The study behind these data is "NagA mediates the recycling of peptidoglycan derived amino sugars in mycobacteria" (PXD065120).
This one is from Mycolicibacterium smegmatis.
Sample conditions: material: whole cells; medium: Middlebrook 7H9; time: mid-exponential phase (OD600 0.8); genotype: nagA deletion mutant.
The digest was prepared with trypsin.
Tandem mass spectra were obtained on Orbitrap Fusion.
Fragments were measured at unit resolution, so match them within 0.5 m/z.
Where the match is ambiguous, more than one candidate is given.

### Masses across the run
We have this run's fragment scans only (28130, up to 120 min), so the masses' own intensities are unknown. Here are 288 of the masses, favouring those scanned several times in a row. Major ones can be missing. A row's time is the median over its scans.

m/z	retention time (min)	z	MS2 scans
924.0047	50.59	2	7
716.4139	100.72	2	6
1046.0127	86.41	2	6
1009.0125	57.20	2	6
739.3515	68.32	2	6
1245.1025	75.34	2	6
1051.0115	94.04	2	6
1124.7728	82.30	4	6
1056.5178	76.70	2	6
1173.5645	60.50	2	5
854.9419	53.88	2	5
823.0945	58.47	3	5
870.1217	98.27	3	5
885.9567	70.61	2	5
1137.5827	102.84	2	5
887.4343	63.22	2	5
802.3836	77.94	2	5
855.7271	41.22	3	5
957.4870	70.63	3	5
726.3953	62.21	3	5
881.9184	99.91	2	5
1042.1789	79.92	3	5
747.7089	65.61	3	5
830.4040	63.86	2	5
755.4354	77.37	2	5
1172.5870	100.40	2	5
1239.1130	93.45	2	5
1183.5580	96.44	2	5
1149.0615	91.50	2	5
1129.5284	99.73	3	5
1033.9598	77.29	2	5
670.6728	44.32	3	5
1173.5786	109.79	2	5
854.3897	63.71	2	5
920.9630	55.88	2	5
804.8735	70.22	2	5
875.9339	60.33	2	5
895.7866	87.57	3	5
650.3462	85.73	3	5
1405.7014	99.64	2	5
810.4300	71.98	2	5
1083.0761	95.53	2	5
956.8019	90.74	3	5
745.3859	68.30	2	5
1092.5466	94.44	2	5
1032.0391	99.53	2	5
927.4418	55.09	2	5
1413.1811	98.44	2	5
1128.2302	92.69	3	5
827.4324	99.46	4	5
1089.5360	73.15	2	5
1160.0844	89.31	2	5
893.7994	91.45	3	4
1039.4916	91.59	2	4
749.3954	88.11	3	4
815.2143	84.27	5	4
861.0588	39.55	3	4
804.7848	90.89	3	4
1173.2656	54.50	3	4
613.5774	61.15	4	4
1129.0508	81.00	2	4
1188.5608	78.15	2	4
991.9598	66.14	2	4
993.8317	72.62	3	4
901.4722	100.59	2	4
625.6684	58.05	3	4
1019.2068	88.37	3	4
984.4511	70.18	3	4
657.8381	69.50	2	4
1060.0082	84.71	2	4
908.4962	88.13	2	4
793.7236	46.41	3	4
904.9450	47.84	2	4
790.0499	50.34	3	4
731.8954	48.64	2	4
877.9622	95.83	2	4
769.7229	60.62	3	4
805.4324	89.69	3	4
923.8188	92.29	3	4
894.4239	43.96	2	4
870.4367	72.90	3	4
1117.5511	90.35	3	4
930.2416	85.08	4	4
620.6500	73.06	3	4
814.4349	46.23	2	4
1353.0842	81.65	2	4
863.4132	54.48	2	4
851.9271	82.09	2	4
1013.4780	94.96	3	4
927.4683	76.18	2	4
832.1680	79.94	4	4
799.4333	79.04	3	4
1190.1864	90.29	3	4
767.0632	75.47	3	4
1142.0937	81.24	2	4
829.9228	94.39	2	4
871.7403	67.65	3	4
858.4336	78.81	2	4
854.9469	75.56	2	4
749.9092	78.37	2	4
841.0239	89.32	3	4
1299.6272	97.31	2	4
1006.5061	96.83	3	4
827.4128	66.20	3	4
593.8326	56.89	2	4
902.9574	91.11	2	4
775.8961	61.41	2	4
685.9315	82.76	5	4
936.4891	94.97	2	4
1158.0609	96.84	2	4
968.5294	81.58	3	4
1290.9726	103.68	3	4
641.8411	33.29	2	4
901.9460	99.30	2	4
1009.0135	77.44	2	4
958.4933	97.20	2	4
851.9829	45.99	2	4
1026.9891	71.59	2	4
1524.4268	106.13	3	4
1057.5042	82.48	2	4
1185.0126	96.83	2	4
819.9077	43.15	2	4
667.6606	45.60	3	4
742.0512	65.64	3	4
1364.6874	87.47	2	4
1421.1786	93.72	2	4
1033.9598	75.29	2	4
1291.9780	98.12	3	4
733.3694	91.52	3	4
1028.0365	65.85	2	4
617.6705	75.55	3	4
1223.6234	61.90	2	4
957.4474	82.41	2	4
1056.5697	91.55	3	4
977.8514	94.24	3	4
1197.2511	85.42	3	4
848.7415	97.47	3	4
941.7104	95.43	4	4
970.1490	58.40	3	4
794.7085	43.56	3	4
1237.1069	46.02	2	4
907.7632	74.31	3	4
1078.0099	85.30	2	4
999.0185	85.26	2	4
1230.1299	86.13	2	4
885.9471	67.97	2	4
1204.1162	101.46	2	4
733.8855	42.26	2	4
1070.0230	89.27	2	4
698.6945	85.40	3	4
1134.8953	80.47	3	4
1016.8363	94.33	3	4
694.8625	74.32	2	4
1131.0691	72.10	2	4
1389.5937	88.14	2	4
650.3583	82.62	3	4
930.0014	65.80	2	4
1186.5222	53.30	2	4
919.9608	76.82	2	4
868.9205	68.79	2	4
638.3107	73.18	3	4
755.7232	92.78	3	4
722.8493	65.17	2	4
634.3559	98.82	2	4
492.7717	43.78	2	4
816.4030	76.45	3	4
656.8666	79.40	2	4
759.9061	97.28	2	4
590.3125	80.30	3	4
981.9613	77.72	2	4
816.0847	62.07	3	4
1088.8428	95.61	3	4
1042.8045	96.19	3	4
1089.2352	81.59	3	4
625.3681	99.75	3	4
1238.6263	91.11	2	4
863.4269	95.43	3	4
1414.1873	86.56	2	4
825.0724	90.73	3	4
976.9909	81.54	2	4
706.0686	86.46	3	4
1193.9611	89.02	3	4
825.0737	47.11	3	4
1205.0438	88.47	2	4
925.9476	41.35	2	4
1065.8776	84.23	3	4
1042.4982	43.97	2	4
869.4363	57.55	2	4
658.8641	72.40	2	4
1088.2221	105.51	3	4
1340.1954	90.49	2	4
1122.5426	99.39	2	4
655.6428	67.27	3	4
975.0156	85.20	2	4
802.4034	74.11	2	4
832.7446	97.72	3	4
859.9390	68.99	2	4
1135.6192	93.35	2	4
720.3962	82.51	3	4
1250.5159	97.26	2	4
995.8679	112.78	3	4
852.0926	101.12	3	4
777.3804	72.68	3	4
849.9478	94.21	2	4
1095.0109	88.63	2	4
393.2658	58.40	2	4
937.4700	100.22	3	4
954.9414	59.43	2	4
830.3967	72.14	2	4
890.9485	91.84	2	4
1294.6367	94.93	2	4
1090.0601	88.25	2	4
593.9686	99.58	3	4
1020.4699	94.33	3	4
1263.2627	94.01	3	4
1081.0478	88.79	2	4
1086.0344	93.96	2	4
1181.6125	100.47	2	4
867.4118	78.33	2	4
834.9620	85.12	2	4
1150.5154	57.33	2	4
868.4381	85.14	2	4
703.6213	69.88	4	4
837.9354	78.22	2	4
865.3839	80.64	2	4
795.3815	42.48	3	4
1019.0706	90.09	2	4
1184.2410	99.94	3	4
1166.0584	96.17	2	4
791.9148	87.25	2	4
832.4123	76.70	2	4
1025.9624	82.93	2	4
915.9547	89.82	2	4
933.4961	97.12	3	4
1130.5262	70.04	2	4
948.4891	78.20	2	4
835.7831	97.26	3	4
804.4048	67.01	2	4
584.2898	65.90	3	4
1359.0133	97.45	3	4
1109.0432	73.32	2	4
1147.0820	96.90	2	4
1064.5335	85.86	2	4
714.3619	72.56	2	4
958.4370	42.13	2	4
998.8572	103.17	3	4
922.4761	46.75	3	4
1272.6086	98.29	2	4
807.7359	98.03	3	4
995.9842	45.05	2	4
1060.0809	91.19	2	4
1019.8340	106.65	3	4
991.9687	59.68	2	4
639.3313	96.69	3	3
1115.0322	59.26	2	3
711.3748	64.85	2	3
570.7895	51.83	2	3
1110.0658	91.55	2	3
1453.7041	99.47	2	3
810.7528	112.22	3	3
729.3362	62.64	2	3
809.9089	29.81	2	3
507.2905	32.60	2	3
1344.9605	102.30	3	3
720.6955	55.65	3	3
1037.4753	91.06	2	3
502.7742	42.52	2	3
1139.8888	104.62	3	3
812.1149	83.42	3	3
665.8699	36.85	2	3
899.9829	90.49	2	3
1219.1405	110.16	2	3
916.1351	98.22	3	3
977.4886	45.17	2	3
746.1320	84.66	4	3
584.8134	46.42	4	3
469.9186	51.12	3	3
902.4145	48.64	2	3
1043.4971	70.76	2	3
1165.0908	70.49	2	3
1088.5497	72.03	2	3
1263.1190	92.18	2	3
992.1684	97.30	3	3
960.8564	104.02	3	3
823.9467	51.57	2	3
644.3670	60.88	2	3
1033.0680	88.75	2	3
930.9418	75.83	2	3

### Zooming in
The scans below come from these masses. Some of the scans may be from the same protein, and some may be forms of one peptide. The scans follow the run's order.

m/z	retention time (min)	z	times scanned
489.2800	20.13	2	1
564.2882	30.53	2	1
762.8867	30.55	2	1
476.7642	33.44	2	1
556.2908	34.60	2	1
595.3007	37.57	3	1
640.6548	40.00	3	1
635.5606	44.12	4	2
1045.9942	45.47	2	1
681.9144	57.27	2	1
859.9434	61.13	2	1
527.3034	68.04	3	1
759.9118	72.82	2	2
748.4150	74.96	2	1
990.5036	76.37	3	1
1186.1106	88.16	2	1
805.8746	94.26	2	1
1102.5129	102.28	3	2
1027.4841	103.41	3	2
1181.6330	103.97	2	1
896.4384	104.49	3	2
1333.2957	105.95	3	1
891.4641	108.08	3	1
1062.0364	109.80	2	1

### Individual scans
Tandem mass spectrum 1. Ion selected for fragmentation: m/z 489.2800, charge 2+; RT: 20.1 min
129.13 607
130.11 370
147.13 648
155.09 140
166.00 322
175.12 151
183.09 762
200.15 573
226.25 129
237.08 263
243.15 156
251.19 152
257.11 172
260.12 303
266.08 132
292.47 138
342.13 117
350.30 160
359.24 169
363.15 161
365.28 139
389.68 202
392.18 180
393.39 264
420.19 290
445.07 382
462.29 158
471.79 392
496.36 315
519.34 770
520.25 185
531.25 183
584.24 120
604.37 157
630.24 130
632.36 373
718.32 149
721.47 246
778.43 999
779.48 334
Proposed peptides:
1. AQGPQHVIK (almost certain)
From: Geranylgeranyl reductase (MSMEI_0998, I7G7T9)
Explained peaks:
129.13 607 y1-H2O
130.11 370 unassigned
147.13 648 y1
155.09 140 unassigned
166.00 322 unassigned
175.12 151 unassigned
183.09 762 b2-NH3
200.15 573 b2
226.25 129 unassigned
237.08 263 unassigned
243.15 156 y2-NH3
251.19 152 unassigned
257.11 172 b3
260.12 303 y2
266.08 132 unassigned
292.47 138 unassigned
342.13 117 unassigned
350.30 160 unassigned
359.24 169 y3
363.15 161 unassigned
365.28 139 unassigned
389.68 202 y7++
392.18 180 unassigned
393.39 264 unassigned
420.19 290 unassigned
445.07 382 unassigned
462.29 158 unassigned
471.79 392 unassigned
496.36 315 y4
519.34 770 unassigned
520.25 185 unassigned
531.25 183 unassigned
584.24 120 unassigned
604.37 157 unassigned
630.24 130 unassigned
632.36 373 unassigned
718.32 149 b7
721.47 246 y6
778.43 999 y7
779.48 334 y7 isotope

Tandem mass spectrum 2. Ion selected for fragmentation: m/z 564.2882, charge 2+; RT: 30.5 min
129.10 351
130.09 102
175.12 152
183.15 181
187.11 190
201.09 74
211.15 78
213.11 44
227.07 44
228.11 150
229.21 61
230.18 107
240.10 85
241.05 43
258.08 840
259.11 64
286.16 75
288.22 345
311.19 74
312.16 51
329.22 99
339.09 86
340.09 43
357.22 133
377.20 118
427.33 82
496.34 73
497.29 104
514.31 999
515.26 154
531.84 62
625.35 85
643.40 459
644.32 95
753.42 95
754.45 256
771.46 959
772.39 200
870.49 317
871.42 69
Proposed peptides:
1. RTVSTYSGEK (about even)
From: 3-dehydroquinate dehydratase (aroQ, A0QVD1), if the peptide is right
Explained peaks:
129.10 351 a1
130.09 102 unassigned
175.12 152 unassigned
183.15 181 unassigned
187.11 190 unassigned
201.09 74 unassigned
211.15 78 unassigned
213.11 44 unassigned
227.07 44 unassigned
228.11 150 unassigned
229.21 61 unassigned
230.18 107 a2
240.10 85 b2-H2O
241.05 43 unassigned
258.08 840 b2
259.11 64 unassigned
286.16 75 unassigned
288.22 345 unassigned
311.19 74 unassigned
312.16 51 unassigned
329.22 99 a3
339.09 86 b3-H2O
340.09 43 unassigned
357.22 133 b3
377.20 118 y7-H2O++
427.33 82 b4-NH3
496.34 73 unassigned
497.29 104 unassigned
514.31 999 unassigned
515.26 154 unassigned
531.84 62 unassigned
625.35 85 unassigned
643.40 459 unassigned
644.32 95 unassigned
753.42 95 y7-H2O
754.45 256 y7-NH3
771.46 959 y7
772.39 200 y7 isotope
870.49 317 y8
871.42 69 y8 isotope

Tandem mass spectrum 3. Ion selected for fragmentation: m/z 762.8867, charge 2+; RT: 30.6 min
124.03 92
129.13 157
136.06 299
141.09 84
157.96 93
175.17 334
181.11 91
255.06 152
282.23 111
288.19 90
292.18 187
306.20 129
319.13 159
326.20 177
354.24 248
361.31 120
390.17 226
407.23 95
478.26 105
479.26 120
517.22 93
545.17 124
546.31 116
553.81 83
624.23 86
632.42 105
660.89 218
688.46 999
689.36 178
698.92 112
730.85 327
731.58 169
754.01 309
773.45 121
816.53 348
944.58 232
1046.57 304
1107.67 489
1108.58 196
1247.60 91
Proposed peptides:
1. GM(ox)GGVYQKPLATMR (almost certain)
From: Luciferase-like domain-containing protein (MSMEI_0725, I7F6J0)
Explained peaks:
124.03 92 unassigned
129.13 157 unassigned
136.06 299 Y immonium
141.09 84 unassigned
157.96 93 unassigned
175.17 334 y1
181.11 91 unassigned
255.06 152 unassigned
282.23 111 unassigned
288.19 90 y2-H2O
292.18 187 unassigned
306.20 129 y2
319.13 159 b4
326.20 177 unassigned
354.24 248 unassigned
361.31 120 unassigned
390.17 226 a5 or y3-NH3
407.23 95 y3
478.26 105 y4
479.26 120 unassigned
517.22 93 unassigned
545.17 124 unassigned
546.31 116 unassigned
553.81 83 unassigned
624.23 86 unassigned
632.42 105 y11++
660.89 218 y12++
688.46 999 y6
689.36 178 y6 isotope
698.92 112 unassigned
730.85 327 unassigned
731.58 169 unassigned
754.01 309 parent-H2O++
773.45 121 unassigned
816.53 348 y7
944.58 232 y8
1046.57 304 unassigned
1107.67 489 y9
1108.58 196 y9 isotope
1247.60 91 unassigned

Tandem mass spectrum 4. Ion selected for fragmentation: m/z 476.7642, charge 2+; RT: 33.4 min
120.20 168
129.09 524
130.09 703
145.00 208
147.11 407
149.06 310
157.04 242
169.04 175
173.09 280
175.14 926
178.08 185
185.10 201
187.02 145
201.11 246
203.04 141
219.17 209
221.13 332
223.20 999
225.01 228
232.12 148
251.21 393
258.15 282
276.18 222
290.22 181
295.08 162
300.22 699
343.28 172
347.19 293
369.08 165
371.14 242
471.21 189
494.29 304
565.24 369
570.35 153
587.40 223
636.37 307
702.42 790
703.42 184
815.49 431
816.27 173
Proposed peptides:
1. HIDIALDR (almost certain)
From: Adenylate kinase (MSMEG_3942, A0QZ93)
Explained peaks:
120.20 168 unassigned
129.09 524 unassigned
130.09 703 unassigned
145.00 208 unassigned
147.11 407 unassigned
149.06 310 unassigned
157.04 242 unassigned
169.04 175 unassigned
173.09 280 unassigned
175.14 926 y1
178.08 185 unassigned
185.10 201 unassigned
187.02 145 unassigned
201.11 246 unassigned
203.04 141 unassigned
219.17 209 unassigned
221.13 332 unassigned
223.20 999 a2
225.01 228 unassigned
232.12 148 unassigned
251.21 393 b2
258.15 282 unassigned
276.18 222 unassigned
290.22 181 y2
295.08 162 unassigned
300.22 699 unassigned
343.28 172 unassigned
347.19 293 unassigned
369.08 165 unassigned
371.14 242 unassigned
471.21 189 unassigned
494.29 304 unassigned
565.24 369 unassigned
570.35 153 y5-NH3
587.40 223 y5
636.37 307 unassigned
702.42 790 y6
703.42 184 y6 isotope
815.49 431 y7
816.27 173 unassigned

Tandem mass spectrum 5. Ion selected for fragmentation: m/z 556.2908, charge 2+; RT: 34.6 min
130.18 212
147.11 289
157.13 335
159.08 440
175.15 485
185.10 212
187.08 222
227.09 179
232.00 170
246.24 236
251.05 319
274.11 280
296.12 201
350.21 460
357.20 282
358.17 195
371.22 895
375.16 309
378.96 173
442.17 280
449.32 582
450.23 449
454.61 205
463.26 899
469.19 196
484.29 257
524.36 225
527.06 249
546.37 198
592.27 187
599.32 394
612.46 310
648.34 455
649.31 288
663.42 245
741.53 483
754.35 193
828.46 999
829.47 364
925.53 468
Proposed peptides:
1. DAPSEQIPVR (almost certain)
From: Uracil phosphoribosyltransferase (upp, A0QT32)
Explained peaks:
130.18 212 unassigned
147.11 289 unassigned
157.13 335 y1-H2O
159.08 440 a2
175.15 485 y1
185.10 212 unassigned
187.08 222 b2
227.09 179 unassigned
232.00 170 unassigned
246.24 236 unassigned
251.05 319 unassigned
274.11 280 y2
296.12 201 unassigned
350.21 460 unassigned
357.20 282 unassigned
358.17 195 unassigned
371.22 895 y3 or b4
375.16 309 unassigned
378.96 173 unassigned
442.17 280 unassigned
449.32 582 unassigned
450.23 449 unassigned
454.61 205 unassigned
463.26 899 y8++
469.19 196 unassigned
484.29 257 y4
524.36 225 unassigned
527.06 249 unassigned
546.37 198 unassigned
592.27 187 unassigned
599.32 394 unassigned
612.46 310 y5
648.34 455 unassigned
649.31 288 unassigned
663.42 245 unassigned
741.53 483 y6
754.35 193 unassigned
828.46 999 y7
829.47 364 y7 isotope
925.53 468 y8

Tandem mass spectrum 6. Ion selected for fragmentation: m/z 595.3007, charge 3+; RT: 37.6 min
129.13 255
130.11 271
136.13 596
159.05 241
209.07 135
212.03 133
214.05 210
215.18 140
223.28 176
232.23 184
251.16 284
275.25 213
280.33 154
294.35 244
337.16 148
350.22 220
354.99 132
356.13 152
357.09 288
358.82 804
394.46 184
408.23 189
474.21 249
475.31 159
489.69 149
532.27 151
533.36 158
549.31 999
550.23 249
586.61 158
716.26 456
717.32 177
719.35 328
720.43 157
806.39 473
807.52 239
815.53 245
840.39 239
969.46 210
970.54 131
Proposed peptides:
1. AHQHLEVYSGLPNYR (almost certain)
From: Luciferase-like domain-containing protein (MSMEI_0725, I7F6J0)
Explained peaks:
129.13 255 unassigned
130.11 271 unassigned
136.13 596 Y immonium
159.05 241 unassigned
209.07 135 b2
212.03 133 unassigned
214.05 210 unassigned
215.18 140 unassigned
223.28 176 unassigned
232.23 184 unassigned
251.16 284 unassigned
275.25 213 y4++
280.33 154 unassigned
294.35 244 b5++
337.16 148 b3
350.22 220 unassigned
354.99 132 unassigned
356.13 152 b9+++
357.09 288 unassigned
358.82 804 b6++
394.46 184 unassigned
408.23 189 b7++
474.21 249 b4
475.31 159 unassigned
489.69 149 b8++
532.27 151 y4-NH3
533.36 158 b9++
549.31 999 y4
550.23 249 y4 isotope
586.61 158 unassigned
716.26 456 b6
717.32 177 b6 isotope
719.35 328 y6
720.43 157 y6 isotope
806.39 473 y7
807.52 239 y7 isotope
815.53 245 b7
840.39 239 unassigned
969.46 210 y8
970.54 131 y8 isotope

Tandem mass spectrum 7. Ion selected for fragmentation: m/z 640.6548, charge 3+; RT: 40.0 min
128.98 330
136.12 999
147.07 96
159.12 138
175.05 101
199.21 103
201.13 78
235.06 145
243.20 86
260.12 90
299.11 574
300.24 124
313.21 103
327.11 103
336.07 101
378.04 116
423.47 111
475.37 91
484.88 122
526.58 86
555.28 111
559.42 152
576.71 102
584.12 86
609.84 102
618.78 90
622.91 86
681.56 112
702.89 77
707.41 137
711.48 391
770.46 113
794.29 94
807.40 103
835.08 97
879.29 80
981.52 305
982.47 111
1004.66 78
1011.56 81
Proposed peptides:
1. YYGDPTNKPNPNLGEIK (almost certain)
From: 3-oxosteroid 1-dehydrogenase (ksdD, A0R4S9)
Explained peaks:
128.98 330 y1-H2O
136.12 999 Y immonium
147.07 96 y1
159.12 138 unassigned
175.05 101 unassigned
199.21 103 unassigned
201.13 78 unassigned
235.06 145 unassigned
243.20 86 y2-NH3
260.12 90 y2
299.11 574 a2
300.24 124 unassigned
313.21 103 unassigned
327.11 103 b2
336.07 101 unassigned
378.04 116 unassigned
423.47 111 unassigned
475.37 91 unassigned
484.88 122 unassigned
526.58 86 unassigned
555.28 111 y10++
559.42 152 y5
576.71 102 unassigned
584.12 86 unassigned
609.84 102 unassigned
618.78 90 unassigned
622.91 86 unassigned
681.56 112 b12++
702.89 77 unassigned
707.41 137 unassigned
711.48 391 y13++
770.46 113 y7
794.29 94 b7-NH3
807.40 103 unassigned
835.08 97 unassigned
879.29 80 y16++
981.52 305 y9
982.47 111 y9 isotope
1004.66 78 unassigned
1011.56 81 unassigned

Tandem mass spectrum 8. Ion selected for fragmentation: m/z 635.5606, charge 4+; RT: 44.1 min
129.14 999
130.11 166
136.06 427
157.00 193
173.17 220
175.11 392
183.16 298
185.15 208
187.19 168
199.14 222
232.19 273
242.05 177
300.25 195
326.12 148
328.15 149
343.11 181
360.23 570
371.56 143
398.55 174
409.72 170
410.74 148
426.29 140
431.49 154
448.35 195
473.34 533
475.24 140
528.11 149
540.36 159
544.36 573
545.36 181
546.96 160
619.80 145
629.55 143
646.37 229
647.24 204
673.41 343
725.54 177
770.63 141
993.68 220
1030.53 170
Proposed peptides:
1. EAGEGLRDALDQISRMFTTSGER (less likely)
From: Transmembrane protein (MSMEI_3598, I7GA82), if the peptide is right
Explained peaks:
129.14 999 unassigned
130.11 166 unassigned
136.06 427 unassigned
157.00 193 unassigned
173.17 220 a2
175.11 392 y1
183.16 298 b2-H2O
185.15 208 unassigned
187.19 168 unassigned
199.14 222 unassigned
232.19 273 unassigned
242.05 177 unassigned
300.25 195 unassigned
326.12 148 unassigned
328.15 149 unassigned
343.11 181 y3-H2O
360.23 570 unassigned
371.56 143 unassigned
398.55 174 unassigned
409.72 170 unassigned
410.74 148 unassigned
426.29 140 b5-H2O
431.49 154 unassigned
448.35 195 y4
473.34 533 unassigned
475.24 140 unassigned
528.11 149 unassigned
540.36 159 unassigned
544.36 573 unassigned
545.36 181 unassigned
546.96 160 unassigned
619.80 145 unassigned
629.55 143 unassigned
646.37 229 unassigned
647.24 204 unassigned
673.41 343 unassigned
725.54 177 unassigned
770.63 141 unassigned
993.68 220 unassigned
1030.53 170 unassigned

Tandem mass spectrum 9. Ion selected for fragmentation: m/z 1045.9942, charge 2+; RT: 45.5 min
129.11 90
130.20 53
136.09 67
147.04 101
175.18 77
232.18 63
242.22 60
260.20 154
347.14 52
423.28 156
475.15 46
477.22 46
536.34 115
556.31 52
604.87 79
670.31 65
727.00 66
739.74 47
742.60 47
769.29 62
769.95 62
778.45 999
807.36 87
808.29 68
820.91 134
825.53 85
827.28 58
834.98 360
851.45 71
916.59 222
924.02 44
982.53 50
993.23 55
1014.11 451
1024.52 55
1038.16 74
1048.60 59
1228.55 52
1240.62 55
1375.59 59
Proposed peptides:
1. SEMHANRPDSDSLDIYLK (highly likely)
From: Geranylgeranyl reductase (MSMEI_0998, I7G7T9)
Explained peaks:
129.11 90 y1-H2O
130.20 53 unassigned
136.09 67 Y immonium
147.04 101 y1
175.18 77 unassigned
232.18 63 unassigned
242.22 60 y2-H2O
260.20 154 y2
347.14 52 unassigned
423.28 156 y3
475.15 46 unassigned
477.22 46 unassigned
536.34 115 y4
556.31 52 b5
604.87 79 unassigned
670.31 65 b6
727.00 66 unassigned
739.74 47 unassigned
742.60 47 unassigned
769.29 62 unassigned
769.95 62 unassigned
778.45 999 b14++
807.36 87 unassigned
808.29 68 unassigned
820.91 134 unassigned
825.53 85 unassigned
827.28 58 unassigned
834.98 360 b15++
851.45 71 y7
916.59 222 b16++
924.02 44 unassigned
982.53 50 unassigned
993.23 55 unassigned
1014.11 451 unassigned
1024.52 55 unassigned
1038.16 74 unassigned
1048.60 59 unassigned
1228.55 52 unassigned
1240.62 55 b11
1375.59 59 unassigned

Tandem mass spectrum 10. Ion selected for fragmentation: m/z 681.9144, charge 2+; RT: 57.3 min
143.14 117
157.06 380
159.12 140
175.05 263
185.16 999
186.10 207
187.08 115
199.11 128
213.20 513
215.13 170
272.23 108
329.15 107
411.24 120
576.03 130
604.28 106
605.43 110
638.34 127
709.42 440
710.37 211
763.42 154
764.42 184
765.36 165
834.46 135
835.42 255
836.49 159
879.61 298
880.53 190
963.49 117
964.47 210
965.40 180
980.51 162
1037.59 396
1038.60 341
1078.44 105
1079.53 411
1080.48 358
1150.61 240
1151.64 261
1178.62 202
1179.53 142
Proposed peptides:
1. LVIGTGIANIHVR (almost certain)
From: Luciferase-like domain-containing protein (MSMEI_0725, I7F6J0)
Explained peaks:
143.14 117 unassigned
157.06 380 y1-H2O
159.12 140 unassigned
175.05 263 y1
185.16 999 a2
186.10 207 unassigned
187.08 115 unassigned
199.11 128 unassigned
213.20 513 b2
215.13 170 unassigned
272.23 108 unassigned
329.15 107 unassigned
411.24 120 y3
576.03 130 y11++
604.28 106 unassigned
605.43 110 unassigned
638.34 127 y5
709.42 440 y6
710.37 211 y6 isotope
763.42 154 unassigned
764.42 184 unassigned
765.36 165 unassigned
834.46 135 unassigned
835.42 255 unassigned
836.49 159 unassigned
879.61 298 y8
880.53 190 y8 isotope
963.49 117 y9-NH3
964.47 210 unassigned
965.40 180 unassigned
980.51 162 y9
1037.59 396 y10
1038.60 341 unassigned
1078.44 105 unassigned
1079.53 411 unassigned
1080.48 358 unassigned
1150.61 240 y11
1151.64 261 unassigned
1178.62 202 unassigned
1179.53 142 unassigned

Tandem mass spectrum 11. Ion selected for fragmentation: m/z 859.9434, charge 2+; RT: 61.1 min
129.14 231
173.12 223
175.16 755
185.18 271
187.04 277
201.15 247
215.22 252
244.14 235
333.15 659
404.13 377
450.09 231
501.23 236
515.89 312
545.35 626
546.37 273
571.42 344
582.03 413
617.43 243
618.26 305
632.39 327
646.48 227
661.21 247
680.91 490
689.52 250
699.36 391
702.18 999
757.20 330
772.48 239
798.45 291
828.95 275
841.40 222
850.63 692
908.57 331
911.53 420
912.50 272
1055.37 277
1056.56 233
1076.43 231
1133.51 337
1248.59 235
Proposed peptides:
1. VTDRESLAEAIEAASR isolated at M+1 (about even)
2. DAATLSVVQTEDGSVVK (less likely)
The fragments do not clearly separate these candidates.
From: Pyruvate carboxylase (pca, I7G857), if the peptide is right
Explained peaks under the best match:
129.14 231 unassigned
173.12 223 a2
175.16 755 y1
185.18 271 unassigned
187.04 277 unassigned
201.15 247 b2
215.22 252 unassigned
244.14 235 y2-H2O
333.15 659 y3
404.13 377 y4
450.09 231 unassigned
501.23 236 b9++
515.89 312 y10++
545.35 626 unassigned
546.37 273 unassigned
571.42 344 unassigned
582.03 413 unassigned
617.43 243 unassigned
618.26 305 unassigned
632.39 327 unassigned
646.48 227 y6
661.21 247 unassigned
680.91 490 unassigned
689.52 250 unassigned
699.36 391 unassigned
702.18 999 y13++
757.20 330 unassigned
772.48 239 b15++
798.45 291 unassigned
828.95 275 unassigned
841.40 222 unassigned
850.63 692 parent-H2O++
908.57 331 unassigned
911.53 420 unassigned
912.50 272 unassigned
1055.37 277 b10-NH3
1056.56 233 b10-NH3 isotope
1076.43 231 unassigned
1133.51 337 unassigned
1248.59 235 unassigned

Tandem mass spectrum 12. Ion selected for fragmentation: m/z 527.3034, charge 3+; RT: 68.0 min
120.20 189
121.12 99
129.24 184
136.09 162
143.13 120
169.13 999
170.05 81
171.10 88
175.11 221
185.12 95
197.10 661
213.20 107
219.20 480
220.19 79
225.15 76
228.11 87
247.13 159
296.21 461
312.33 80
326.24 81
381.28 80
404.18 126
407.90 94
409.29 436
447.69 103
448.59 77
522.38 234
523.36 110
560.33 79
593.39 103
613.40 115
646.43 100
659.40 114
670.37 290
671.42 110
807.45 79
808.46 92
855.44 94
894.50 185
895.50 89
Proposed peptides:
1. FVLGLGVSHGPLVER (highly likely)
From: Luciferase-like domain-containing protein (MSMEI_0725, I7F6J0)
Explained peaks:
120.20 189 unassigned
121.12 99 unassigned
129.24 184 unassigned
136.09 162 unassigned
143.13 120 unassigned
169.13 999 unassigned
170.05 81 unassigned
171.10 88 unassigned
175.11 221 y1
185.12 95 unassigned
197.10 661 unassigned
213.20 107 unassigned
219.20 480 a2
220.19 79 unassigned
225.15 76 unassigned
228.11 87 unassigned
247.13 159 b2
296.21 461 unassigned
312.33 80 unassigned
326.24 81 unassigned
381.28 80 unassigned
404.18 126 y7++
407.90 94 y12+++
409.29 436 unassigned
447.69 103 y8++
448.59 77 unassigned
522.38 234 unassigned
523.36 110 unassigned
560.33 79 unassigned
593.39 103 unassigned
613.40 115 y5
646.43 100 unassigned
659.40 114 unassigned
670.37 290 y6
671.42 110 y6 isotope
807.45 79 y7
808.46 92 unassigned
855.44 94 unassigned
894.50 185 y8
895.50 89 y8 isotope

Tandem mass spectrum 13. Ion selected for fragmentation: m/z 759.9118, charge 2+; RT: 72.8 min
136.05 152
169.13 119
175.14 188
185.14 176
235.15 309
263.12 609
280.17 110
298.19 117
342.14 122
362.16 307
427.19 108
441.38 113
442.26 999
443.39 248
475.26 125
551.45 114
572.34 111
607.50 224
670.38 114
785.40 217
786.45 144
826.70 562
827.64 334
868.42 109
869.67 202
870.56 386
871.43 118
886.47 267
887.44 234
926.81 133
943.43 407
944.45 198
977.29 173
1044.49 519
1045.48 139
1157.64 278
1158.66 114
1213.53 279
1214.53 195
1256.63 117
Proposed peptides:
1. YVVLTGSELDPGIR (almost certain)
From: ABC Fe3+-siderophores transporter, periplasmic binding protein (MSMEG_4561, A0R0Z4)
Explained peaks:
136.05 152 unassigned
169.13 119 unassigned
175.14 188 y1
185.14 176 unassigned
235.15 309 a2
263.12 609 b2
280.17 110 unassigned
298.19 117 unassigned
342.14 122 unassigned
362.16 307 b3
427.19 108 unassigned
441.38 113 unassigned
442.26 999 y4
443.39 248 y4 isotope
475.26 125 b4
551.45 114 unassigned
572.34 111 unassigned
607.50 224 unassigned
670.38 114 y6
785.40 217 unassigned
786.45 144 unassigned
826.70 562 unassigned
827.64 334 unassigned
868.42 109 y8-H2O
869.67 202 unassigned
870.56 386 unassigned
871.43 118 unassigned
886.47 267 y8
887.44 234 unassigned
926.81 133 unassigned
943.43 407 y9
944.45 198 unassigned
977.29 173 unassigned
1044.49 519 y10
1045.48 139 y10 isotope
1157.64 278 y11
1158.66 114 y11 isotope
1213.53 279 b12-H2O
1214.53 195 b12-H2O isotope
1256.63 117 y12

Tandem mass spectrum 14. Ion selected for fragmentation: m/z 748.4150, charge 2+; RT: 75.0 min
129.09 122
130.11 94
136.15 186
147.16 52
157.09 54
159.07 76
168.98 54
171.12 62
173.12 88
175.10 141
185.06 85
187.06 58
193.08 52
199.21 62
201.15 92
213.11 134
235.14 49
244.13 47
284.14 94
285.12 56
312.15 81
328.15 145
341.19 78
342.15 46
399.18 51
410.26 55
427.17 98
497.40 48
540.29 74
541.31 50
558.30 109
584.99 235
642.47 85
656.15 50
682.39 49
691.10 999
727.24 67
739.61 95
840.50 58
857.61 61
Proposed peptides:
1. DPDVLVLADLNRR (almost certain)
From: ABC Fe3+-siderophores transporter, periplasmic binding protein (MSMEG_4561, A0R0Z4)
Explained peaks:
129.09 122 unassigned
130.11 94 unassigned
136.15 186 unassigned
147.16 52 unassigned
157.09 54 y1-H2O
159.07 76 unassigned
168.98 54 unassigned
171.12 62 unassigned
173.12 88 unassigned
175.10 141 y1
185.06 85 a2
187.06 58 unassigned
193.08 52 unassigned
199.21 62 unassigned
201.15 92 unassigned
213.11 134 b2
235.14 49 unassigned
244.13 47 unassigned
284.14 94 unassigned
285.12 56 unassigned
312.15 81 unassigned
328.15 145 b3
341.19 78 unassigned
342.15 46 unassigned
399.18 51 a4
410.26 55 unassigned
427.17 98 b4
497.40 48 unassigned
540.29 74 b5
541.31 50 unassigned
558.30 109 y4
584.99 235 y10++
642.47 85 y11++
656.15 50 unassigned
682.39 49 unassigned
691.10 999 y12++
727.24 67 unassigned
739.61 95 parent-H2O++
840.50 58 y7-NH3
857.61 61 y7

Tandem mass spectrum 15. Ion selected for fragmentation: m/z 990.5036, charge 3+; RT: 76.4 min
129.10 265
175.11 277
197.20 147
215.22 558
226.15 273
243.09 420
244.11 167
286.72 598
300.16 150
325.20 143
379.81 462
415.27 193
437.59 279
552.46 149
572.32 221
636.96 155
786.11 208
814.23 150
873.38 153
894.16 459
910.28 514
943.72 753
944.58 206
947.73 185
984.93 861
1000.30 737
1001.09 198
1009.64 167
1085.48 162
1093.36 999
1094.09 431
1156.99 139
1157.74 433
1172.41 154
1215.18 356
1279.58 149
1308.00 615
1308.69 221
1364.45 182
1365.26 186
Proposed peptides:
1. EILGEDKWIVSEQAVAVGGDDADQLRR (almost certain)
From: Luciferase-like domain-containing protein (MSMEI_0725, I7F6J0)
Explained peaks:
129.10 265 unassigned
175.11 277 y1
197.20 147 unassigned
215.22 558 a2
226.15 273 unassigned
243.09 420 b2
244.11 167 unassigned
286.72 598 y4++
300.16 150 unassigned
325.20 143 unassigned
379.81 462 y6++
415.27 193 unassigned
437.59 279 y7++
552.46 149 unassigned
572.32 221 y4
636.96 155 y12++
786.11 208 y15++
814.23 150 unassigned
873.38 153 y7
894.16 459 y17++
910.28 514 unassigned
943.72 753 y18++
944.58 206 unassigned
947.73 185 y26+++
984.93 861 unassigned
1000.30 737 y19++
1001.09 198 unassigned
1009.64 167 unassigned
1085.48 162 y10-NH3
1093.36 999 y20++
1094.09 431 unassigned
1156.99 139 y21++
1157.74 433 unassigned
1172.41 154 unassigned
1215.18 356 unassigned
1279.58 149 y23++
1308.00 615 y24++
1308.69 221 unassigned
1364.45 182 y25++
1365.26 186 unassigned

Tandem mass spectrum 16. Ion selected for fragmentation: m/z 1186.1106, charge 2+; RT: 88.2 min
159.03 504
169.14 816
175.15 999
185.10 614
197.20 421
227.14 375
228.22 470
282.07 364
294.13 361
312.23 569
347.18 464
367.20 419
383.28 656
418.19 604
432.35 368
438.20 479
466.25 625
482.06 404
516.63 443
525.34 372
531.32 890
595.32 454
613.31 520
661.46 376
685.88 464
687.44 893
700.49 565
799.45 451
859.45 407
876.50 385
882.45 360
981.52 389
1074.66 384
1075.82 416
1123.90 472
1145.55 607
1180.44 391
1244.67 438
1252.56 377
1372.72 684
Proposed peptides:
1. APITTEWTVGAVANTGDGIVAAEK (almost certain)
From: 3-oxosteroid 1-dehydrogenase (ksdD, A0R4S9)
Explained peaks:
159.03 504 W immonium
169.14 816 b2
175.15 999 unassigned
185.10 614 unassigned
197.20 421 unassigned
227.14 375 unassigned
228.22 470 unassigned
282.07 364 b3
294.13 361 unassigned
312.23 569 unassigned
347.18 464 y3
367.20 419 unassigned
383.28 656 b4
418.19 604 y4
432.35 368 unassigned
438.20 479 unassigned
466.25 625 b5-H2O
482.06 404 unassigned
516.63 443 unassigned
525.34 372 unassigned
531.32 890 unassigned
595.32 454 b6-H2O
613.31 520 b6
661.46 376 unassigned
685.88 464 unassigned
687.44 893 y7
700.49 565 unassigned
799.45 451 b7
859.45 407 y9
876.50 385 unassigned
882.45 360 b8-H2O
981.52 389 b9-H2O
1074.66 384 y11
1075.82 416 unassigned
1123.90 472 unassigned
1145.55 607 y12
1180.44 391 unassigned
1244.67 438 y13
1252.56 377 unassigned
1372.72 684 y15

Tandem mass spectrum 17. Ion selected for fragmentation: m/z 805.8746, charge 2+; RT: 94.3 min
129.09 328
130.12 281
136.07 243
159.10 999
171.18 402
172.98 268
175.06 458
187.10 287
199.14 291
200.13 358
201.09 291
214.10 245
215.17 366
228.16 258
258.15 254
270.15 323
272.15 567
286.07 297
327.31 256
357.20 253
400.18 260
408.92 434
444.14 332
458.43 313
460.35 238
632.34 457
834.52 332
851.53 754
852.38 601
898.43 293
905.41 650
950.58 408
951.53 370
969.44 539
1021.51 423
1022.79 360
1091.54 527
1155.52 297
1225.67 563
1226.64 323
Proposed peptides:
1. IGVWWASDTWSM(ox)R (almost certain)
From: Luciferase-like domain-containing protein (MSMEI_0725, I7F6J0)
Explained peaks:
129.09 328 unassigned
130.12 281 unassigned
136.07 243 unassigned
159.10 999 W immonium
171.18 402 b2
172.98 268 unassigned
175.06 458 y1
187.10 287 unassigned
199.14 291 unassigned
200.13 358 unassigned
201.09 291 unassigned
214.10 245 unassigned
215.17 366 unassigned
228.16 258 unassigned
258.15 254 unassigned
270.15 323 b3
272.15 567 unassigned
286.07 297 unassigned
327.31 256 unassigned
357.20 253 unassigned
400.18 260 unassigned
408.92 434 unassigned
444.14 332 unassigned
458.43 313 unassigned
460.35 238 unassigned
632.34 457 unassigned
834.52 332 unassigned
851.53 754 unassigned
852.38 601 unassigned
898.43 293 y7
905.41 650 unassigned
950.58 408 unassigned
951.53 370 unassigned
969.44 539 y8
1021.51 423 unassigned
1022.79 360 unassigned
1091.54 527 unassigned
1155.52 297 y9
1225.67 563 unassigned
1226.64 323 unassigned

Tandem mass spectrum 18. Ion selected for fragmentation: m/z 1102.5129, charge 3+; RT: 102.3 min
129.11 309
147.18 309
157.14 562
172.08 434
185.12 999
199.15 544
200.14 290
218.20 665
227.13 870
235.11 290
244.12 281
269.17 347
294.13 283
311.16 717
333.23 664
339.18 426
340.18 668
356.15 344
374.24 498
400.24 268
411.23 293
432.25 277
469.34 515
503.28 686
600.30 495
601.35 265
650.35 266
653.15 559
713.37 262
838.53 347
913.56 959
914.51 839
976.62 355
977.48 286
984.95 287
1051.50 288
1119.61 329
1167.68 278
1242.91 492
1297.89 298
Proposed peptides:
1. GNPSPELEMIANTPHAYWMDNVSTFAVDAK (almost certain)
From: Glucanase (celA, I7GG38)
Explained peaks:
129.11 309 y1-H2O
147.18 309 y1
157.14 562 unassigned
172.08 434 b2
185.12 999 unassigned
199.15 544 unassigned
200.14 290 unassigned
218.20 665 y2
227.13 870 unassigned
235.11 290 unassigned
244.12 281 unassigned
269.17 347 b3
294.13 283 unassigned
311.16 717 unassigned
333.23 664 y3
339.18 426 b4-NH3
340.18 668 unassigned
356.15 344 b4
374.24 498 unassigned
400.24 268 unassigned
411.23 293 unassigned
432.25 277 y4
469.34 515 y9++
503.28 686 y5
600.30 495 unassigned
601.35 265 unassigned
650.35 266 y6
653.15 559 unassigned
713.37 262 unassigned
838.53 347 y8
913.56 959 unassigned
914.51 839 unassigned
976.62 355 y17++
977.48 286 unassigned
984.95 287 unassigned
1051.50 288 y10 or b10-NH3
1119.61 329 y20++
1167.68 278 unassigned
1242.91 492 unassigned
1297.89 298 unassigned

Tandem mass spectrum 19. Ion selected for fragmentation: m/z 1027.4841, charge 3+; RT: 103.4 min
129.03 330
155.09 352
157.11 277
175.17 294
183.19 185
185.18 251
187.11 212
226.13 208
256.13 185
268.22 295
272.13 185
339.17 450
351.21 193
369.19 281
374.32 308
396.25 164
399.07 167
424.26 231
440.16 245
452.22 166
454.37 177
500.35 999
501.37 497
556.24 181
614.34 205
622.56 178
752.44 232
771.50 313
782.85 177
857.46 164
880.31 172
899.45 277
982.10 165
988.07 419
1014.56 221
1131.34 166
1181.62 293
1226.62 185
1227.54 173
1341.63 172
Proposed peptides:
1. ALESGLAAGEC(cam)AIAALQNGGPDDFTNYAQR (about even)
From: Geranylgeranyl reductase (MSMEI_0998, I7G7T9), if the peptide is right
Explained peaks:
129.03 330 unassigned
155.09 352 unassigned
157.11 277 a2 or y1-H2O
175.17 294 y1
183.19 185 unassigned
185.18 251 b2
187.11 212 unassigned
226.13 208 unassigned
256.13 185 unassigned
268.22 295 unassigned
272.13 185 unassigned
339.17 450 unassigned
351.21 193 unassigned
369.19 281 unassigned
374.32 308 y3
396.25 164 unassigned
399.07 167 unassigned
424.26 231 unassigned
440.16 245 unassigned
452.22 166 unassigned
454.37 177 unassigned
500.35 999 unassigned
501.37 497 unassigned
556.24 181 unassigned
614.34 205 unassigned
622.56 178 b13++
752.44 232 y6
771.50 313 unassigned
782.85 177 unassigned
857.46 164 unassigned
880.31 172 unassigned
899.45 277 y7 or b10
982.10 165 unassigned
988.07 419 unassigned
1014.56 221 y8
1131.34 166 unassigned
1181.62 293 unassigned
1226.62 185 y10
1227.54 173 y10 isotope
1341.63 172 unassigned

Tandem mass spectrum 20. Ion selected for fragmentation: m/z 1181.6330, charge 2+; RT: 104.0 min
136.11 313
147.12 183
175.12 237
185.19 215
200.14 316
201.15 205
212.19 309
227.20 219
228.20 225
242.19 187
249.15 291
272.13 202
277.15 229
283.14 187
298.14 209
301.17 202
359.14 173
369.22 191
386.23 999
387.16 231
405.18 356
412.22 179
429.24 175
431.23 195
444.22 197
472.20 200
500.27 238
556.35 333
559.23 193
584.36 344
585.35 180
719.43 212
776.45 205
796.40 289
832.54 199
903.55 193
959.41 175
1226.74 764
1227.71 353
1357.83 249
Proposed peptides:
1. YIQTAQAAGTMPILALYGIPNR (almost certain)
From: Glucanase (celA, I7GG38)
Explained peaks:
136.11 313 unassigned
147.12 183 unassigned
175.12 237 y1
185.19 215 unassigned
200.14 316 unassigned
201.15 205 unassigned
212.19 309 unassigned
227.20 219 unassigned
228.20 225 unassigned
242.19 187 unassigned
249.15 291 a2
272.13 202 y2-NH3
277.15 229 b2
283.14 187 unassigned
298.14 209 unassigned
301.17 202 unassigned
359.14 173 unassigned
369.22 191 y3-NH3
386.23 999 y3
387.16 231 unassigned
405.18 356 b3
412.22 179 unassigned
429.24 175 unassigned
431.23 195 unassigned
444.22 197 unassigned
472.20 200 unassigned
500.27 238 unassigned
556.35 333 y5
559.23 193 b5-H2O
584.36 344 unassigned
585.35 180 unassigned
719.43 212 y6
776.45 205 b7
796.40 289 unassigned
832.54 199 y7
903.55 193 y8
959.41 175 unassigned
1226.74 764 y11
1227.71 353 y11 isotope
1357.83 249 y12

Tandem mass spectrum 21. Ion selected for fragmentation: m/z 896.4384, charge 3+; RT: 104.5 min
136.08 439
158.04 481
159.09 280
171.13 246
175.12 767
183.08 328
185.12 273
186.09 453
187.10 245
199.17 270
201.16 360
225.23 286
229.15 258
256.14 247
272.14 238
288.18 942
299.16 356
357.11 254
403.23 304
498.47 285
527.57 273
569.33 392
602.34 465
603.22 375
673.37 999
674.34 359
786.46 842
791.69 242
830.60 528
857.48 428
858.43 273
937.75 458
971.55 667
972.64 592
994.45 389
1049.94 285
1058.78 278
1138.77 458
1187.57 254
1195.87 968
Proposed peptides:
1. EIDGTAVVADVTDDESVNALAAQLDR (highly likely)
From: Short-chain dehydrogenase/reductase SDR (MSMEI_0908, I7FEW0)
Explained peaks:
136.08 439 unassigned
158.04 481 unassigned
159.09 280 unassigned
171.13 246 unassigned
175.12 767 y1
183.08 328 unassigned
185.12 273 unassigned
186.09 453 unassigned
187.10 245 unassigned
199.17 270 unassigned
201.16 360 unassigned
225.23 286 b2-H2O
229.15 258 unassigned
256.14 247 unassigned
272.14 238 y2-H2O
288.18 942 unassigned
299.16 356 unassigned
357.11 254 unassigned
403.23 304 y3
498.47 285 unassigned
527.57 273 unassigned
569.33 392 unassigned
602.34 465 y5
603.22 375 unassigned
673.37 999 y6
674.34 359 y6 isotope
786.46 842 y7
791.69 242 unassigned
830.60 528 unassigned
857.48 428 y8
858.43 273 y8 isotope
937.75 458 unassigned
971.55 667 y9
972.64 592 unassigned
994.45 389 unassigned
1049.94 285 unassigned
1058.78 278 unassigned
1138.77 458 unassigned
1187.57 254 unassigned
1195.87 968 unassigned

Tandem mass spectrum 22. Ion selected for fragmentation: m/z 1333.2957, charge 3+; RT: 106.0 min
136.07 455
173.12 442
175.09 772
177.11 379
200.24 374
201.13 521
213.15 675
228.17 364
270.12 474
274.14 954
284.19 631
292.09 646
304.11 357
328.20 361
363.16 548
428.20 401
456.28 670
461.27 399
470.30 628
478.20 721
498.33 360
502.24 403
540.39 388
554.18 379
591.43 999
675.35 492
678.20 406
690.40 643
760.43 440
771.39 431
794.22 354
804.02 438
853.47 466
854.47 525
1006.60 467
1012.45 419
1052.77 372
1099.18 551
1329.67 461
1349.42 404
Proposed peptides:
1. GFSLNTANFFTTEEEIGYGEAISGLTNGSHYVIDTSR (highly likely)
From: Glucanase (celA, I7GG38)
Explained peaks:
136.07 455 Y immonium
173.12 442 unassigned
175.09 772 y1
177.11 379 a2
200.24 374 unassigned
201.13 521 unassigned
213.15 675 unassigned
228.17 364 unassigned
270.12 474 unassigned
274.14 954 b3-H2O
284.19 631 unassigned
292.09 646 b3
304.11 357 unassigned
328.20 361 unassigned
363.16 548 y3
428.20 401 unassigned
456.28 670 unassigned
461.27 399 unassigned
470.30 628 unassigned
478.20 721 y4
498.33 360 unassigned
502.24 403 b5-NH3
540.39 388 unassigned
554.18 379 unassigned
591.43 999 y5
675.35 492 y12++
678.20 406 unassigned
690.40 643 y6
760.43 440 unassigned
771.39 431 unassigned
794.22 354 unassigned
804.02 438 y15++
853.47 466 y7
854.47 525 unassigned
1006.60 467 unassigned
1012.45 419 unassigned
1052.77 372 unassigned
1099.18 551 y21++
1329.67 461 unassigned
1349.42 404 y25++

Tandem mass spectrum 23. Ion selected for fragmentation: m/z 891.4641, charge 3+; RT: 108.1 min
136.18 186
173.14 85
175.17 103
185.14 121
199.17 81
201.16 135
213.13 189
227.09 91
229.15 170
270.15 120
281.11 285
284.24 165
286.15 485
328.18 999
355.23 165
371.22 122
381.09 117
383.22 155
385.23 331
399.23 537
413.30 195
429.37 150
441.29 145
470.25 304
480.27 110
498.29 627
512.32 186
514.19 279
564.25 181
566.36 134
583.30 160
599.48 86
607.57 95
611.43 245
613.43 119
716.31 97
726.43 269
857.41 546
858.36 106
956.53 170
Proposed peptides:
1. LITATVDEGLNEIAYIVPGLGDAGDR (highly likely)
From: Uracil phosphoribosyltransferase (upp, A0QT32)
Explained peaks:
136.18 186 Y immonium
173.14 85 unassigned
175.17 103 y1
185.14 121 unassigned
199.17 81 a2
201.16 135 unassigned
213.13 189 unassigned
227.09 91 b2
229.15 170 unassigned
270.15 120 unassigned
281.11 285 unassigned
284.24 165 unassigned
286.15 485 unassigned
328.18 999 b3
355.23 165 unassigned
371.22 122 a4
381.09 117 b4-H2O or y8++
383.22 155 unassigned
385.23 331 unassigned
399.23 537 b4
413.30 195 unassigned
429.37 150 y9++
441.29 145 unassigned
470.25 304 unassigned
480.27 110 unassigned
498.29 627 unassigned
512.32 186 unassigned
514.19 279 unassigned
564.25 181 unassigned
566.36 134 unassigned
583.30 160 unassigned
599.48 86 b6
607.57 95 unassigned
611.43 245 unassigned
613.43 119 unassigned
716.31 97 unassigned
726.43 269 unassigned
857.41 546 y9
858.36 106 y9 isotope
956.53 170 y10

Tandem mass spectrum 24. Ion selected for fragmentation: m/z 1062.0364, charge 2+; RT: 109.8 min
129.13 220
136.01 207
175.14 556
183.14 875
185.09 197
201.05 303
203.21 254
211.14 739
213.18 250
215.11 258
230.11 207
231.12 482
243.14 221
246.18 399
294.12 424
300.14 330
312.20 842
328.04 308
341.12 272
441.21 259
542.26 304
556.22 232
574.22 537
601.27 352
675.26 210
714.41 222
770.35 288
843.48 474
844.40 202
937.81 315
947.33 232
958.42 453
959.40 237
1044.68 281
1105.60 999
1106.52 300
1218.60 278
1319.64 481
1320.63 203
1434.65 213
Proposed peptides:
1. TEPLTFDTLFDEINQLAR (almost certain)
From: ABC Fe3+-siderophores transporter, periplasmic binding protein (MSMEG_4561, A0R0Z4)
Explained peaks:
129.13 220 unassigned
136.01 207 unassigned
175.14 556 y1
183.14 875 unassigned
185.09 197 unassigned
201.05 303 unassigned
203.21 254 a2
211.14 739 unassigned
213.18 250 b2-H2O
215.11 258 unassigned
230.11 207 unassigned
231.12 482 b2
243.14 221 unassigned
246.18 399 y2
294.12 424 unassigned
300.14 330 a3
312.20 842 unassigned
328.04 308 b3
341.12 272 y3-H2O
441.21 259 b4
542.26 304 b5
556.22 232 unassigned
574.22 537 unassigned
601.27 352 y5
675.26 210 unassigned
714.41 222 y6
770.35 288 unassigned
843.48 474 y7
844.40 202 y7 isotope
937.81 315 unassigned
947.33 232 y16++
958.42 453 y8
959.40 237 y8 isotope
1044.68 281 unassigned
1105.60 999 y9
1106.52 300 y9 isotope
1218.60 278 y10
1319.64 481 y11
1320.63 203 y11 isotope
1434.65 213 y12

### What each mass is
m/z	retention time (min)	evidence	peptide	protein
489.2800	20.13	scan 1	AQGPQHVIK	Geranylgeranyl reductase (I7G7T9)
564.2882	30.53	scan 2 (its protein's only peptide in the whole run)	RTVSTYSGEK (uncertain)	aroQ, if the peptide is right (rests on one peptide)
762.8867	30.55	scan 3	GM(ox)GGVYQKPLATMR	Luciferase-like domain-containing protein (I7F6J0)
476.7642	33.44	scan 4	HIDIALDR	Adenylate kinase (A0QZ93)
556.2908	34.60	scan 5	DAPSEQIPVR	upp
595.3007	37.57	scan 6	AHQHLEVYSGLPNYR	Luciferase-like domain-containing protein (I7F6J0)
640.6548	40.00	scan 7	YYGDPTNKPNPNLGEIK	ksdD
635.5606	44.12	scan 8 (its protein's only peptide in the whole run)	EAGEGLRDALDQISRMFTTSGER (only a guess)	Transmembrane protein (I7GA82), if the peptide is right (rests on one peptide)
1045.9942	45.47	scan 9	SEMHANRPDSDSLDIYLK	Geranylgeranyl reductase (I7G7T9)
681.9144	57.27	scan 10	LVIGTGIANIHVR	Luciferase-like domain-containing protein (I7F6J0)
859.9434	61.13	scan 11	VTDRESLAEAIEAASR isolated at M+1 (only a guess)	pca, if the peptide is right
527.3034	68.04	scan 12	FVLGLGVSHGPLVER	Luciferase-like domain-containing protein (I7F6J0)
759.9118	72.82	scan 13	YVVLTGSELDPGIR	ABC Fe3+-siderophores transporter, periplasmic binding protein (A0R0Z4)
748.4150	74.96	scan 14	DPDVLVLADLNRR	ABC Fe3+-siderophores transporter, periplasmic binding protein (A0R0Z4)
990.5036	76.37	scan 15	EILGEDKWIVSEQAVAVGGDDADQLRR	Luciferase-like domain-containing protein (I7F6J0)
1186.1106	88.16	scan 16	APITTEWTVGAVANTGDGIVAAEK	ksdD
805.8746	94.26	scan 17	IGVWWASDTWSM(ox)R	Luciferase-like domain-containing protein (I7F6J0)
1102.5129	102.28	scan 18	GNPSPELEMIANTPHAYWMDNVSTFAVDAK	celA
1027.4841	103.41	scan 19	ALESGLAAGEC(cam)AIAALQNGGPDDFTNYAQR (uncertain)	Geranylgeranyl reductase (I7G7T9), if the peptide is right
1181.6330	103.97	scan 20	YIQTAQAAGTMPILALYGIPNR	celA
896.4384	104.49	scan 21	EIDGTAVVADVTDDESVNALAAQLDR	Short-chain dehydrogenase/reductase SDR (I7FEW0)
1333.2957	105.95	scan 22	GFSLNTANFFTTEEEIGYGEAISGLTNGSHYVIDTSR	celA
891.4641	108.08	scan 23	LITATVDEGLNEIAYIVPGLGDAGDR	upp
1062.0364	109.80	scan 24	TEPLTFDTLFDEINQLAR	ABC Fe3+-siderophores transporter, periplasmic binding protein (A0R0Z4)

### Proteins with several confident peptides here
- Scans 1 and 9: 2 peptides of Geranylgeranyl reductase (MSMEI_0998, I7G7T9). These scans cover residues 182-199 and 386-394 of its 395 residues. Scan 19 may belong here too.
- Scans 3, 6, 10, 12, 15 and 17: 6 peptides of Luciferase-like domain-containing protein (MSMEI_0725, I7F6J0). These scans cover residues 15-27, 68-80, 100-128 and 185-226 of its 302 residues.
- Scans 5 and 23: 2 peptides of Uracil phosphoribosyltransferase (upp, A0QT32). These scans cover residues 46-55 and 177-202 of its 207 residues.
- Scans 7 and 16: 2 peptides of 3-oxosteroid 1-dehydrogenase (ksdD, A0R4S9). These scans cover residues 287-310 and 468-484 of its 569 residues.
- Scans 13, 14 and 24: 3 peptides of ABC Fe3+-siderophores transporter, periplasmic binding protein (MSMEG_4561, A0R0Z4). These scans cover residues 165-182, 265-277 and 308-321 of its 340 residues.
- Scans 18, 20 and 22: 3 peptides of Glucanase (celA, I7GG38). These scans cover residues 68-119 and 222-258 of its 329 residues.